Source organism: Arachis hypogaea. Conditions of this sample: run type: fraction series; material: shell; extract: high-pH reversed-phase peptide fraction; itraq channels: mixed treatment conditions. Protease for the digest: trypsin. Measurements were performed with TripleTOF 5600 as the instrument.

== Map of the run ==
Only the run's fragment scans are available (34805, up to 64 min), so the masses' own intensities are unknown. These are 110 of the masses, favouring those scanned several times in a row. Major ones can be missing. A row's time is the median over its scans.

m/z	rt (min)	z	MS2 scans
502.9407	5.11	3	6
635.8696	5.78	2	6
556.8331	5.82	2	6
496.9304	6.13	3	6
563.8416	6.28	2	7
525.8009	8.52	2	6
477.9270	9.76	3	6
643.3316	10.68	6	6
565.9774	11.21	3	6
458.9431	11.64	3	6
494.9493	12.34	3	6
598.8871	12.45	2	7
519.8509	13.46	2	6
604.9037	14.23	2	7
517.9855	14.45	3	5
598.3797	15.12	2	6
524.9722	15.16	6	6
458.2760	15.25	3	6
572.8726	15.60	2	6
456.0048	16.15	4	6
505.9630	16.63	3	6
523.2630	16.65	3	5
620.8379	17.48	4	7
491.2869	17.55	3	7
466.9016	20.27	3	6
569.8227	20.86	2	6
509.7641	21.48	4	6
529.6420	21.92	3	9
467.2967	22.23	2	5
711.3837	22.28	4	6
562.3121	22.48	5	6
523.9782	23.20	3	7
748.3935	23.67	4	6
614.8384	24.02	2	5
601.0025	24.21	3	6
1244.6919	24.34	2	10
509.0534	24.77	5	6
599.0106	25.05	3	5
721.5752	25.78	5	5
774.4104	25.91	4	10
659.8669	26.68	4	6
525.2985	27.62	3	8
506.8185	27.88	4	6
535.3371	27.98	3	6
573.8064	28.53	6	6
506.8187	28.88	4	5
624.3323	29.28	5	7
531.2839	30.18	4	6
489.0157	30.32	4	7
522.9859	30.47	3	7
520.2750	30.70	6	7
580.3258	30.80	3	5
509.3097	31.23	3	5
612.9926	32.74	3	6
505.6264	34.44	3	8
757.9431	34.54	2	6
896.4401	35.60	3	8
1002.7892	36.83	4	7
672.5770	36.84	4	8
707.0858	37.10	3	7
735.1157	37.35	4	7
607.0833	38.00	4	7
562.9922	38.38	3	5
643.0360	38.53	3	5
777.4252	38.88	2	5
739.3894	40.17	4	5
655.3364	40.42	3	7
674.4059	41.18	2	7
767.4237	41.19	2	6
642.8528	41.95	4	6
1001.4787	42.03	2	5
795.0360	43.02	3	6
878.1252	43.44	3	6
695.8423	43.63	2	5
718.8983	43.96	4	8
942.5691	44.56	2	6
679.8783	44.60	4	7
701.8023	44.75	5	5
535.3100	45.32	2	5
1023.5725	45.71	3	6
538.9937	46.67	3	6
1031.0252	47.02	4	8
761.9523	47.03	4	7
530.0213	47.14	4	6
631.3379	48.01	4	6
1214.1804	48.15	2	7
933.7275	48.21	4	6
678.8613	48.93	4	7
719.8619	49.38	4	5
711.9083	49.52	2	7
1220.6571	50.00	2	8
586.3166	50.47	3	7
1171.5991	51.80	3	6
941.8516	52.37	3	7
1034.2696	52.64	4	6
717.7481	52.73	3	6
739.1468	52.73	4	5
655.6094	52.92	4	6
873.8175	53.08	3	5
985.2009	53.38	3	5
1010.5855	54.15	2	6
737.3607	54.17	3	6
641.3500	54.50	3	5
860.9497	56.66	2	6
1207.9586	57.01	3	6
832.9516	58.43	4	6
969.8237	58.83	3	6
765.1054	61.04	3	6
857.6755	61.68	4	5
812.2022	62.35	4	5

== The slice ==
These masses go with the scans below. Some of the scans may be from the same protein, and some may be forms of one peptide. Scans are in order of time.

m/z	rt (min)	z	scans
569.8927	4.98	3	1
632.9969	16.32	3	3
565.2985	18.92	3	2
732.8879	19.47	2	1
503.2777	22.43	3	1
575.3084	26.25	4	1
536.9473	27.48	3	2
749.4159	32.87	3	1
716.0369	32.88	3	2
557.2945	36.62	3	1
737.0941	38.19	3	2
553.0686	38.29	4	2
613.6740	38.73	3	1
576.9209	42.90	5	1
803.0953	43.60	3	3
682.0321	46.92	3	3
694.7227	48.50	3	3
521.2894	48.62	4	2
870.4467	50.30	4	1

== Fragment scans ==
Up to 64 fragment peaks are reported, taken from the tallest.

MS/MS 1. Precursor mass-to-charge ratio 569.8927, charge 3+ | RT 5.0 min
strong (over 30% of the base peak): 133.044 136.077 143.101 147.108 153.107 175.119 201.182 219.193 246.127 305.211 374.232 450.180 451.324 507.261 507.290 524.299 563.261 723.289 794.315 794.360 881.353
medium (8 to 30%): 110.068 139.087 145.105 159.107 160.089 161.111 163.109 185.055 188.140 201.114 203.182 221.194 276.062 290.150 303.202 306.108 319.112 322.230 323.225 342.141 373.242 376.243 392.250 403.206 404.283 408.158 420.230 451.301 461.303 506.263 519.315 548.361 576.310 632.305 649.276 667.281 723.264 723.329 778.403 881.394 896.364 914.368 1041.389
Annotation: immonium C(cam) = 133.044; y1 = 175.119; y2 = 290.150; intact tag = 305.211; b1 = 392.250; y3 = 450.180; y4 = 563.261; y5 = 723.289; y6 = 794.315; y7 = 881.353; b5-H2O = 896.364; b5 = 914.368; y8 = 1041.389
Shortlist:
1) (+304.21)-SDC(+57.02)C(+57.02)SAC(+57.02)IC(+57.02)DR - 99%

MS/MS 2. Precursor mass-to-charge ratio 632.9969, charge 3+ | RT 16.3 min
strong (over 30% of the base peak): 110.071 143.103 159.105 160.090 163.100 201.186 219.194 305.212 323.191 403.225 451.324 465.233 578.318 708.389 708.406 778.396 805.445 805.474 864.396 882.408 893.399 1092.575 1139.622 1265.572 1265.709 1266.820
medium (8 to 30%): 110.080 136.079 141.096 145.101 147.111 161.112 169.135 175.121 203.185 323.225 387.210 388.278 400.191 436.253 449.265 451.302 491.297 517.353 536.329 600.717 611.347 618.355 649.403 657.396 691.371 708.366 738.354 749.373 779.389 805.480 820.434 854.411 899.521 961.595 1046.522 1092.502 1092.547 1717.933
Annotation: intact tag = 305.212; y4++ = 403.225; y1 = 451.324; b2 = 578.318; y2 = 611.347; y3-NH3 = 691.371; y10-NH3++ = 708.366; y3 = 708.406; b3 = 738.354; y4 = 805.445; a5 = 854.411; b5-H2O = 864.396; b5 = 882.408; b7 = 1092.547
Shortlist:
1) (+304.21)-C(+57.02)LC(+57.02)GSPLPPC(+57.02)K(+304.21) - 98%

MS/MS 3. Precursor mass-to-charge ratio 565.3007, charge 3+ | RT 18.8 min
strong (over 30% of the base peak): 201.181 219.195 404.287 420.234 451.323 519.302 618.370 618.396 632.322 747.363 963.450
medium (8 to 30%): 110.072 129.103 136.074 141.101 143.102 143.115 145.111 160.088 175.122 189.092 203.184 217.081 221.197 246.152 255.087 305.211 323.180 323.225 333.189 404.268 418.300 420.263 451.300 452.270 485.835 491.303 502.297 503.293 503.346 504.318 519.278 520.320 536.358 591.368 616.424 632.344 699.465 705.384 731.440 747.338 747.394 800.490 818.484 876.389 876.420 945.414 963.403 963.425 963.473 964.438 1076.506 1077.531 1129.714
Annotation: y1 = 175.122; y2 = 246.152; intact tag = 305.211; y3 = 333.189; b1 = 420.234; y5 = 503.293; b2 = 519.302; b3 = 618.370; y6 = 632.344; y7 = 747.363; b5-H2O = 800.490; b5 = 818.484; y8 = 876.420; y9-H2O = 945.414; y9 = 963.450; y10 = 1076.506
Shortlist:
1) (+304.21)-DVVISEDEGISAR - 99%

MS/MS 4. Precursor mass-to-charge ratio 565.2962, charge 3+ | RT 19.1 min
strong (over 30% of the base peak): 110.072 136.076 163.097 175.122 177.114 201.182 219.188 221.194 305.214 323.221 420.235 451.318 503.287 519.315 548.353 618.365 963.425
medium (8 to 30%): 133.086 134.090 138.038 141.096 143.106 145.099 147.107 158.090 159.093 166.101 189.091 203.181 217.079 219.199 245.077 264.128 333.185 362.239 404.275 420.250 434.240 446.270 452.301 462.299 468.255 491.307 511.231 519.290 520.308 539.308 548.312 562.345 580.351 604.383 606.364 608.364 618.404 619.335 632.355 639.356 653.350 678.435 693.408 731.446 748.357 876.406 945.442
Same precursor as scan 3 and at about the same time. Shared peaks include scan 3's b1, b2, b3, y3, y5 and y8.
Annotation: y1-NH3 = 158.090; y3 = 333.185; b1 = 420.235; y4 = 446.270; a2 = 491.307; y5 = 503.287; b2 = 519.315; b3 = 618.365; b4 = 731.446; y8 = 876.406; y9-H2O = 945.442; y9 = 963.425
Shortlist:
1) (+304.21)-DVVISEDEGISAR - 99%

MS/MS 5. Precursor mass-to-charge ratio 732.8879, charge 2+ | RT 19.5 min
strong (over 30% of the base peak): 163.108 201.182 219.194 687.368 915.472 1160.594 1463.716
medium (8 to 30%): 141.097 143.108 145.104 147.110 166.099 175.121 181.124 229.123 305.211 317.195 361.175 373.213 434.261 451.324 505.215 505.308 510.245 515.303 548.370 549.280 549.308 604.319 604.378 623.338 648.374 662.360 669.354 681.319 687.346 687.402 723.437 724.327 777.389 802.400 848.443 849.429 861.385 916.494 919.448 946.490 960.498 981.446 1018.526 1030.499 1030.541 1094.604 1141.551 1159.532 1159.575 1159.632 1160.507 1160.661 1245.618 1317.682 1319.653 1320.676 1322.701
Annotation: y1 = 175.121; intact tag = 305.211; y3 = 317.195; b1 = 434.261; b2 = 549.280; b3 = 662.360; y7-H2O = 669.354; y7 = 687.368; b4 = 777.389; y8 = 802.400; b5 = 848.443; y9 = 915.472; b6 = 919.448; b7 = 1018.526; y10 = 1030.499
Shortlist:
1) (+304.21)-EDIDAAVEAAR isolated at M+1 - 99%

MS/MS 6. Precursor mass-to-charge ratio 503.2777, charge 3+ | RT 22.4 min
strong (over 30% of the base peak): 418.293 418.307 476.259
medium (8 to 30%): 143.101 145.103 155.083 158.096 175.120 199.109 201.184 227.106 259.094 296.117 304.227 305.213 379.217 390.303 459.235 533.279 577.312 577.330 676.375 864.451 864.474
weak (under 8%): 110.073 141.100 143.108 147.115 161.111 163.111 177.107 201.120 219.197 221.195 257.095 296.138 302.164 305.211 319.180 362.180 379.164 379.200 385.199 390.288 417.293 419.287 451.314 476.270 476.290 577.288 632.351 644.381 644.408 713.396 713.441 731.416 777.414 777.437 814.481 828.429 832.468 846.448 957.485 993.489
Annotation: y1 = 175.120; TV internal = 201.120; intact tag = 305.211; y3-NH3 = 362.180; y3 = 379.200; a1 = 390.303; b1 = 418.293; y4-NH3 = 459.235; y4 = 476.259; y5 = 577.312; b3 = 644.381; y6 = 676.375; b4-H2O = 713.396; b4 = 731.416; y7 = 777.437; b5 = 832.468; y8-H2O = 846.448; y8 = 864.451; y9 = 993.489
Shortlist:
1) (+304.21)-LPESTVTPGFR - 99%

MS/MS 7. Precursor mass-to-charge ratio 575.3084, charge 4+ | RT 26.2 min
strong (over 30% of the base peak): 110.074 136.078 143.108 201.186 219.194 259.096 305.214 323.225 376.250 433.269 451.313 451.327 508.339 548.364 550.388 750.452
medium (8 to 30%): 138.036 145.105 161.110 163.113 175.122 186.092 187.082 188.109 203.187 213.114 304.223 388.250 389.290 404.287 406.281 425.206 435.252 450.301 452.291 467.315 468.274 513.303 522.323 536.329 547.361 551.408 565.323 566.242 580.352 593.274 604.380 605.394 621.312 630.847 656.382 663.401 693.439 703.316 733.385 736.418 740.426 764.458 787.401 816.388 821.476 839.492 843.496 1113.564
Annotation: -
Shortlist: no reliable match

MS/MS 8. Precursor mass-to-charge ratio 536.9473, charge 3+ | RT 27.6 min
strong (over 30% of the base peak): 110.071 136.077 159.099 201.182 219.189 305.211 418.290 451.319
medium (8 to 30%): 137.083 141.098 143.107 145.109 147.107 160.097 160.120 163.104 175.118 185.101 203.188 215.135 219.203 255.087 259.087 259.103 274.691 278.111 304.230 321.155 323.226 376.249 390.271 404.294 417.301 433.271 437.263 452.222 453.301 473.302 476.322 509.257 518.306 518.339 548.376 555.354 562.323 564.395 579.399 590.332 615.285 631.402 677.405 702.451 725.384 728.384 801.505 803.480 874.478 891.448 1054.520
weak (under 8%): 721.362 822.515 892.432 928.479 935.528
Annotation: immonium H = 110.071; immonium Y = 136.077; y1 = 175.118; intact tag = 305.211; y2-NH3 = 321.155; b1 = 418.290; y3 = 452.222; b2 = 555.354; y4 = 615.285; y5 = 728.384; y6 = 891.448; y7 = 1054.520
Shortlist:
1) (+304.21)-LHYYLYNYR - 99%

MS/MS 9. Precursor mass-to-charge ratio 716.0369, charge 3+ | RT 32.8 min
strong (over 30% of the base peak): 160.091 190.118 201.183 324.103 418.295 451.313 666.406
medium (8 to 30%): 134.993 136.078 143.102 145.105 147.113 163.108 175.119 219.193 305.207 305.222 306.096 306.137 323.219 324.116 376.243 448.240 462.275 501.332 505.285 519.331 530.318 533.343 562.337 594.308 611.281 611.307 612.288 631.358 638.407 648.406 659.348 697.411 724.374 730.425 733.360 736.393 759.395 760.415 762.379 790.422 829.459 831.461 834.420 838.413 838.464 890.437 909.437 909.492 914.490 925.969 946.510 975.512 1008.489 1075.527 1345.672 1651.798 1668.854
Annotation: immonium Y = 136.078; y1 = 175.119; b1 = 418.295; b2-H2O = 501.332; y5 = 631.358; a3 = 638.407; b3-H2O = 648.406; b3 = 666.406; y6 = 730.425; y7 = 831.461; y8 = 946.510; y9 = 1075.527
Shortlist:
1) (+304.21)-LTFYNQEDTVTNQLR - 99%

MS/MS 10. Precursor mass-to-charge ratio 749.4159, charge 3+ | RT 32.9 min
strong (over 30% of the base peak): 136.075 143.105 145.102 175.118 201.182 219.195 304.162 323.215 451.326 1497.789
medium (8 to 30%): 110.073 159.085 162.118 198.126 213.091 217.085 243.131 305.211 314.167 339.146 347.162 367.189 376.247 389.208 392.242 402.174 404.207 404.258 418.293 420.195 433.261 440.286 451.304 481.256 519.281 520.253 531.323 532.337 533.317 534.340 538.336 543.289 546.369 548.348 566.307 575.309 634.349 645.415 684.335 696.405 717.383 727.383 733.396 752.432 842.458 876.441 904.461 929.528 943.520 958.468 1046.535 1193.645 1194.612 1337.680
Annotation: -
Shortlist: not identified

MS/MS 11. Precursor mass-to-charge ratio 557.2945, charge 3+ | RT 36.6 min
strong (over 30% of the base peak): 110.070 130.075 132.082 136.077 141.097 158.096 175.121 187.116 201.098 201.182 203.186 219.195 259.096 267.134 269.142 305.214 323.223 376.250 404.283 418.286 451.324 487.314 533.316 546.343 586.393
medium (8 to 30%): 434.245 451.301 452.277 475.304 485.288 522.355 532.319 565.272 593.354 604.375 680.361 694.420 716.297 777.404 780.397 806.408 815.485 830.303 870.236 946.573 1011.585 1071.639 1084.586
Annotation: -
Shortlist: unassigned

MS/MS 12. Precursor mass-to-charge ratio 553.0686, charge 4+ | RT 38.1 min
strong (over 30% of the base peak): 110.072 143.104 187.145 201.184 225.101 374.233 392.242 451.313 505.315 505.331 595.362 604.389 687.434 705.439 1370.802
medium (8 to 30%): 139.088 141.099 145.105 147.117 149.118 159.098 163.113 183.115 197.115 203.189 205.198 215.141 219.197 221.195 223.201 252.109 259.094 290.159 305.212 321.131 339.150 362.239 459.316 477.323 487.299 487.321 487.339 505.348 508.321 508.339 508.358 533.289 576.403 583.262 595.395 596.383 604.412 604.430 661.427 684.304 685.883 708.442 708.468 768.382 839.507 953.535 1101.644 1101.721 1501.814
Annotation: immonium H = 110.072; intact tag = 305.212; b1 = 392.242; y1 = 451.313; a2 = 477.323; b2-H2O = 487.321; b2 = 505.331; y2 = 508.339; a3 = 576.403; y3 = 595.362; b3 = 604.389; b10++ = 685.883; b4-H2O = 687.434; b4 = 705.439; y4 = 708.468; y5 = 839.507; y6 = 953.535; b10 = 1370.802; b11 = 1501.814
Shortlist:
1) (+304.21)-SLVTLTLSHNMLSGK(+304.21) - 99%

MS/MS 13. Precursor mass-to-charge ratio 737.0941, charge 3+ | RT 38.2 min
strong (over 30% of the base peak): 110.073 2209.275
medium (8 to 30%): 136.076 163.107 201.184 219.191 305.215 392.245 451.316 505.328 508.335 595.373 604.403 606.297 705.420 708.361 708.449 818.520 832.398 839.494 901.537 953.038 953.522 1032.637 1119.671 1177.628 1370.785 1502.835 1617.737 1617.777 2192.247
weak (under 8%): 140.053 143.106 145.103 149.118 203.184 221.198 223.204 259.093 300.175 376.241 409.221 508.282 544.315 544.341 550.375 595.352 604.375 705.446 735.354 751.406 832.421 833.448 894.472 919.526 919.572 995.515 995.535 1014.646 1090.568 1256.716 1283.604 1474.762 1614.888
The same neutral mass as scan 12, at another charge and at about the same time. The peaks in common include that scan's b3, b4, b10, y1, y2, y3, y5 and y6.
Annotation: immonium H = 110.073; b1 = 392.245; y1 = 451.316; b2 = 505.328; y2 = 508.335; y3 = 595.373; b3 = 604.403; b4 = 705.446; y4 = 708.449; b5 = 818.520; y5 = 839.494; b6 = 919.572; y6 = 953.522; b7-H2O = 1014.646; b8 = 1119.671; y8 = 1177.628; b10 = 1370.785; b12 = 1614.888; precursor = 2209.275
Shortlist:
1) (+304.21)-SLVTLTLSHNMLSGK(+304.21) - 99%

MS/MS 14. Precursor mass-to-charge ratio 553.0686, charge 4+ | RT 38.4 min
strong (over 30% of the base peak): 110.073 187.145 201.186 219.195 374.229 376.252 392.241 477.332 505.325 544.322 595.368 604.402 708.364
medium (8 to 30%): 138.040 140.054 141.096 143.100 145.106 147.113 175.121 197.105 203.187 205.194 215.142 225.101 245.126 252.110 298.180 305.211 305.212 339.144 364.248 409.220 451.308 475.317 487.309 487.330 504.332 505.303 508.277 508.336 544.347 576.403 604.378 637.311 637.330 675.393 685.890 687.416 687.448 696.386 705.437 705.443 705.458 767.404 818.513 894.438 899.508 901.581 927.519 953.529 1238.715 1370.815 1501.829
Same precursor as scan 12 and at about the same time. The peaks in common include that scan's b4, b10, b10++, b11, y1, y2, y3 and y6.
Annotation: immonium H = 110.073; intact tag = 305.211; a1 = 364.248; b1 = 392.241; y1 = 451.308; a2 = 477.332; b2-H2O = 487.309; b2 = 505.325; y2 = 508.336; a3 = 576.403; y3 = 595.368; b3 = 604.402; y9-NH3++ = 637.330; b10++ = 685.890; y10++ = 696.386; b4 = 705.443; b5 = 818.513; b6-H2O = 901.581; y6 = 953.529; b9-H2O = 1238.715; b10 = 1370.815; b11 = 1501.829
Shortlist:
1) (+304.21)-SLVTLTLSHNMLSGK(+304.21) - 99%

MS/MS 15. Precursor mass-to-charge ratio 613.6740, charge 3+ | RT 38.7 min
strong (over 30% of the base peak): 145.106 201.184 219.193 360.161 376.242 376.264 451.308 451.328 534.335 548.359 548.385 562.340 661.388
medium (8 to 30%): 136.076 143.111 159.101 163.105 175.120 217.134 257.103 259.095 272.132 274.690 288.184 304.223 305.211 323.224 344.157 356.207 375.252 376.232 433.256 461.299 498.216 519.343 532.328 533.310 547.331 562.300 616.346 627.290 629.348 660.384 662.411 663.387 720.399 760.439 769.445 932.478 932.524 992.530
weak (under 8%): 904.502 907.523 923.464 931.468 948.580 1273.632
Annotation: y2++ = 274.690; b1 = 376.242; a2 = 534.335; b2 = 562.340; b3 = 661.388; y3 = 663.387; y5 = 907.523; b6 = 932.524; b9-H2O = 1273.632
Shortlist:
1) (+304.21)-AWVVGDPFDPK(+304.21) - 95%

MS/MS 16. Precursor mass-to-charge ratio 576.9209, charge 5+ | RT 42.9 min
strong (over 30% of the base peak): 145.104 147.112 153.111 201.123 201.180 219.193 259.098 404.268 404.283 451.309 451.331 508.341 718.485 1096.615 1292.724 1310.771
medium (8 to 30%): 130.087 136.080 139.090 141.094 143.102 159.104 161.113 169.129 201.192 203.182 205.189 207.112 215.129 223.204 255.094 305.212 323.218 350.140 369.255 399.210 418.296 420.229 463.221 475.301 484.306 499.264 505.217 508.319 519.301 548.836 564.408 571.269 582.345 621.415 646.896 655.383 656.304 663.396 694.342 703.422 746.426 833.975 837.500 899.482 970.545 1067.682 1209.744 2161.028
Annotation: intact tag = 305.212; b1++ = 369.255; b3-H2O++ = 475.301; b3++ = 484.306; y2 = 508.341; b4++ = 548.836; y3 = 621.415; b6-H2O++ = 646.896; b7-H2O++ = 703.422; b10++ = 833.975; b11++ = 899.482; y6 = 970.545; b5 = 1209.744; b6 = 1310.771
Shortlist:
1) (+304.21)-K(+304.21)TEEITLAGN(+0.98)MLSFDIGK(+304.21) - 95%

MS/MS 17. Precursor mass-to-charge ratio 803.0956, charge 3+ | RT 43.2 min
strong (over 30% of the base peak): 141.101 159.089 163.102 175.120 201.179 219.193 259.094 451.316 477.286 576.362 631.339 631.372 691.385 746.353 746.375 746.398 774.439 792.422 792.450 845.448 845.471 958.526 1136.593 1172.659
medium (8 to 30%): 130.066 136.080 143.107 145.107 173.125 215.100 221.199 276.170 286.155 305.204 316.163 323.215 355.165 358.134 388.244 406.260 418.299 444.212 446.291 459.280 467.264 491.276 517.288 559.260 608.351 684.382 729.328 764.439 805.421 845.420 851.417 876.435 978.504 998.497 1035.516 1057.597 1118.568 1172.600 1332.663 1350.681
Annotation: immonium W = 159.089; y1 = 175.120; y2 = 276.170; N(+0.98)NAG internal = 358.134; b1 = 406.260; b2-H2O = 459.280; b3 = 576.362; b4 = 691.385; y7 = 746.375; a5 = 764.439; b5-H2O = 774.439; b5 = 792.450; y8 = 845.448; y9 = 958.526; b6 = 978.504; y10 = 1057.597; b8-H2O = 1118.568; b8 = 1136.593; b10-H2O = 1332.663; b10 = 1350.681
Shortlist:
1) (+304.21)-TAVDTWGTVDVLVN(+0.98)NAGITR - 85%
2) (+304.21)-TAVDTWGTVDVLVNN(+0.98)AGITR - 10%
Localization is not certain.

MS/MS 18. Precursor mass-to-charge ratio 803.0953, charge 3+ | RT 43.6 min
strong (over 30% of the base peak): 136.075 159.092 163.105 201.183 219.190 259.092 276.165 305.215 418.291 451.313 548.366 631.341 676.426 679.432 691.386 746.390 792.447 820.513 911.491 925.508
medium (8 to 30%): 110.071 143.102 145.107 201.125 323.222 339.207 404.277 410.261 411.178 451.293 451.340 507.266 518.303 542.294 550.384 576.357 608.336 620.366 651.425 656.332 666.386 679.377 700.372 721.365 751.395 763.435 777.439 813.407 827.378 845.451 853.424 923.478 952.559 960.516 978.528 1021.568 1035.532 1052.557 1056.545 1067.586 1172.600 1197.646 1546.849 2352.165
The same precursor as scan 17 and at about the same time. The peaks in common include scan 17's b3, b4, b5, y2, y7 and y8.
Annotation: immonium W = 159.092; y2 = 276.165; a3 = 548.366; b3 = 576.357; y6 = 631.341; b4 = 691.386; y7 = 746.390; b5 = 792.447; y8 = 845.451; b6-H2O = 960.516; b6 = 978.528; b7 = 1035.532
Shortlist:
1) (+304.21)-TAVDTWGTVDVLVN(+0.98)NAGITR - 65%
2) (+304.21)-TAVDTWGTVDVLVNNAGITR isolated at M+1 - 10%
3) (+304.21)-TAVDTWGTVDVLVNN(+0.98)AGITR - 5%
4) anything else - 20%

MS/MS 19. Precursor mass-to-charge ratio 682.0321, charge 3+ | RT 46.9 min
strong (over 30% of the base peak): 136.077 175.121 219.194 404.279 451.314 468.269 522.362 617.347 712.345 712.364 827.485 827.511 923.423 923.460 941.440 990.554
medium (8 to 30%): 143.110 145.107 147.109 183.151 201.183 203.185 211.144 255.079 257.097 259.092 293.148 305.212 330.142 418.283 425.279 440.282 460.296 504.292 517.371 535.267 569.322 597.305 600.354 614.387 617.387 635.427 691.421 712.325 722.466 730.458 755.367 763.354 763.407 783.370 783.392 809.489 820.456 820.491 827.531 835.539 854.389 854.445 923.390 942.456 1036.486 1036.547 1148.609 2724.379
Annotation: immonium Y = 136.077; y1 = 175.121; intact tag = 305.212; PLIT internal = 425.279; a1 = 440.282; b1 = 468.269; a2 = 569.322; b3 = 712.345; y6 = 730.458; b4 = 783.392; y7-H2O = 809.489; y7 = 827.511; b6-H2O = 923.423; b6 = 941.440; y8 = 990.554; b7-H2O = 1036.547
Shortlist:
1) (+304.21)-YEDAASIYPLITIDR - 99%

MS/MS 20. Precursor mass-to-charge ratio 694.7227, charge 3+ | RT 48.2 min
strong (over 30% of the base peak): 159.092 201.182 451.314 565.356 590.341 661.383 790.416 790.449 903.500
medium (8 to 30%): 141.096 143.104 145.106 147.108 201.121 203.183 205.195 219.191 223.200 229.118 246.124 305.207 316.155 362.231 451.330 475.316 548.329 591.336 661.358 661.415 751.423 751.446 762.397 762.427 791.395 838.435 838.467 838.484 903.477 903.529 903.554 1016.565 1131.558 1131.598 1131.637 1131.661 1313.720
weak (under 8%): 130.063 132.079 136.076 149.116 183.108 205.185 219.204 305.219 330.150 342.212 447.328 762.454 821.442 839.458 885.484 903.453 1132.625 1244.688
Annotation: immonium W = 159.092; LS internal = 201.121; LD internal = 229.118; b1 = 362.231; y1 = 451.314; b2 = 475.316; y2-NH3 = 548.329; y2 = 565.356; b3 = 590.341; b4 = 661.383; y3 = 751.446; a5 = 762.427; b5 = 790.416; y4-NH3 = 821.442; y4 = 838.467; b6-H2O = 885.484; b6 = 903.500; b8 = 1131.598; b9 = 1244.688; b10-H2O = 1313.720
Shortlist:
1) (+304.21)-GLDAELLDLSWNK(+304.21) - 99%

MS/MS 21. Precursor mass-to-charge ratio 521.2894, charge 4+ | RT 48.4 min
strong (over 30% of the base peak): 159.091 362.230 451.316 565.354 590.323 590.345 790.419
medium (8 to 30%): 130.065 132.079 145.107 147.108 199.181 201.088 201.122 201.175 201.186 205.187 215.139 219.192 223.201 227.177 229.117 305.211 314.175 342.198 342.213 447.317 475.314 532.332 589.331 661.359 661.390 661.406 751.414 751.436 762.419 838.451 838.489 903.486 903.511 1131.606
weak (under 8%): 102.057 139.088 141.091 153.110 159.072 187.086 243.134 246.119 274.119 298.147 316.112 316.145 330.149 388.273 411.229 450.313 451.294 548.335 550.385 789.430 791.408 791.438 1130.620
The same neutral mass as scan 20, at another charge and at about the same time. Shared peaks include that scan's b3, b4, b5, b6, b8, y1, y2 and y3.
Annotation: immonium W = 159.091; LS internal = 201.122; EL-CO internal = 215.139; LD internal = 229.117; EL internal = 243.134; SW internal = 274.119; intact tag = 305.211; DAE internal = 316.112; LLD internal = 342.198; b1 = 362.230; y4-NH3++ = 411.229; a2 = 447.317; y1 = 451.316; b2 = 475.314; y2-NH3 = 548.335; y2 = 565.354; b3 = 590.345; b4 = 661.390; y3 = 751.436; b5 = 790.419; y4 = 838.489; b6 = 903.511; b8 = 1131.606
Shortlist:
1) (+304.21)-GLDAELLDLSWNK(+304.21) - 99%

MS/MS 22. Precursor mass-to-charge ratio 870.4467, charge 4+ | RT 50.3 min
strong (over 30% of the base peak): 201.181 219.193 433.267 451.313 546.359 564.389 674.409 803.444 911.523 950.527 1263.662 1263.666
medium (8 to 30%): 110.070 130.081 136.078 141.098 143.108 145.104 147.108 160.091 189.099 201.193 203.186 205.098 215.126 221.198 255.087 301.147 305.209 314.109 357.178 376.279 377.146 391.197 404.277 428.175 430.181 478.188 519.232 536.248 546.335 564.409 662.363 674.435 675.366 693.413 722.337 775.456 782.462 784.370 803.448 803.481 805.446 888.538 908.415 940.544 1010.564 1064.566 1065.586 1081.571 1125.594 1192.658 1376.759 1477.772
Annotation: VSN internal = 301.147; intact tag = 305.209; FGGD internal = 377.146; b1 = 433.267; y1 = 451.313; b2 = 546.359; y2 = 564.409; b3 = 674.409; a4 = 775.456; y4 = 782.462; b4 = 803.448; y5 = 911.523; b5 = 950.527; b7 = 1064.566; y7 = 1125.594; b9 = 1263.662; b10 = 1376.759; b11 = 1477.772
Shortlist:
1) (+304.21)-QIQEFGGQALTFGGDVSNEADVESMIK(+304.21) - 99%

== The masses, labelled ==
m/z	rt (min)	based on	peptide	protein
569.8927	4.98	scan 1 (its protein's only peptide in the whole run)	(+304.21)-SDC(+57.02)C(+57.02)SAC(+57.02)IC(+57.02)DR	Bowman-Birk type proteinase inhibitor B-II (A0A6B9V9B1) (rests on one peptide)
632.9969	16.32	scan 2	(+304.21)-C(+57.02)LC(+57.02)GSPLPPC(+57.02)K(+304.21)	Leucine-rich repeat-containing N-terminal plant-type domain-containing protein (A0A445DM99)
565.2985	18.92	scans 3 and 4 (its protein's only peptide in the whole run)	(+304.21)-DVVISEDEGISAR	Alpha/beta hydrolase fold-3 domain-containing protein (A0A444Y437) (rests on one peptide)
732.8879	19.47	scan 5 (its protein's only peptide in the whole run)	(+304.21)-EDIDAAVEAAR isolated at M+1	Aldehyde dehydrogenase 1 (A0A444Z013) (rests on one peptide)
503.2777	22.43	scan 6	(+304.21)-LPESTVTPGFR	Glycylpeptide N-tetradecanoyltransferase (A0A6B9V6J4)
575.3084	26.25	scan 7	unlabelled	-
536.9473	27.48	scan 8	(+304.21)-LHYYLYNYR	Glycylpeptide N-tetradecanoyltransferase (A0A6B9V6J4)
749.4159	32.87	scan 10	unlabelled	-
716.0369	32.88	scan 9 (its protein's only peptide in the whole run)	(+304.21)-LTFYNQEDTVTNQLR	PI-PLC X domain-containing protein (A0A445ETH0) (rests on one peptide)
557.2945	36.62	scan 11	unlabelled	-
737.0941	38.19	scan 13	(+304.21)-SLVTLTLSHNMLSGK(+304.21)	Leucine-rich repeat-containing N-terminal plant-type domain-containing protein (A0A445DM99)
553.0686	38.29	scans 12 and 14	(+304.21)-SLVTLTLSHNMLSGK(+304.21)	Leucine-rich repeat-containing N-terminal plant-type domain-containing protein (A0A445DM99)
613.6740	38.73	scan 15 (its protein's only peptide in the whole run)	(+304.21)-AWVVGDPFDPK(+304.21)	Aldehyde dehydrogenase 1 (A0A444Z013) (rests on one peptide)
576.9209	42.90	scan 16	(+304.21)-K(+304.21)TEEITLAGN(+0.98)MLSFDIGK(+304.21)	Leucine-rich repeat-containing N-terminal plant-type domain-containing protein (A0A445DM99)
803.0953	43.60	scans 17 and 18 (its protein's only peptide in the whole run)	(+304.21)-TAVDTWGTVDVLVN(+0.98)NAGITR (site uncertain)	3-oxoacyl-[acyl-carrier-protein] reductase (A0A445DLI2) (rests on one peptide)
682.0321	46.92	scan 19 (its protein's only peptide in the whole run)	(+304.21)-YEDAASIYPLITIDR	Apyrase (A0A444YRM9) (rests on one peptide)
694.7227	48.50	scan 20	(+304.21)-GLDAELLDLSWNK(+304.21)	Leucine-rich repeat-containing N-terminal plant-type domain-containing protein (A0A445DM99)
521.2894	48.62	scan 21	(+304.21)-GLDAELLDLSWNK(+304.21)	Leucine-rich repeat-containing N-terminal plant-type domain-containing protein (A0A445DM99)
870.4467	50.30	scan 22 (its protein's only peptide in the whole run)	(+304.21)-QIQEFGGQALTFGGDVSNEADVESMIK(+304.21)	3-oxoacyl-[acyl-carrier-protein] reductase (A0A445DLI2) (rests on one peptide)

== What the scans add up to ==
- Scans 2, 12, 13, 14, 16, 20 and 21: 4 peptides of Leucine-rich repeat-containing N-terminal plant-type domain-containing protein (Ahy_A03g010486, A0A445DM99). These scans cover residues 201-215, 222-234, 248-265 and 332-342 of its 342 residues.
- Scans 5 and 15: 2 peptides of Aldehyde dehydrogenase 1 (Ahy_B05g074906, A0A444Z013). These scans cover residues 56-66 and 326-336 of its 499 residues.
- Scans 6 and 8: 2 peptides of Glycylpeptide N-tetradecanoyltransferase (DS421_19g642600, A0A6B9V6J4). These scans cover residues 265-275 and 411-419 of its 434 residues.
- Scans 17 and 22: 2 peptides of 3-oxoacyl-[acyl-carrier-protein] reductase (Ahy_A03g010188, A0A445DLI2). These scans cover residues 124-170 of its 385 residues. Scan 18 may belong here too.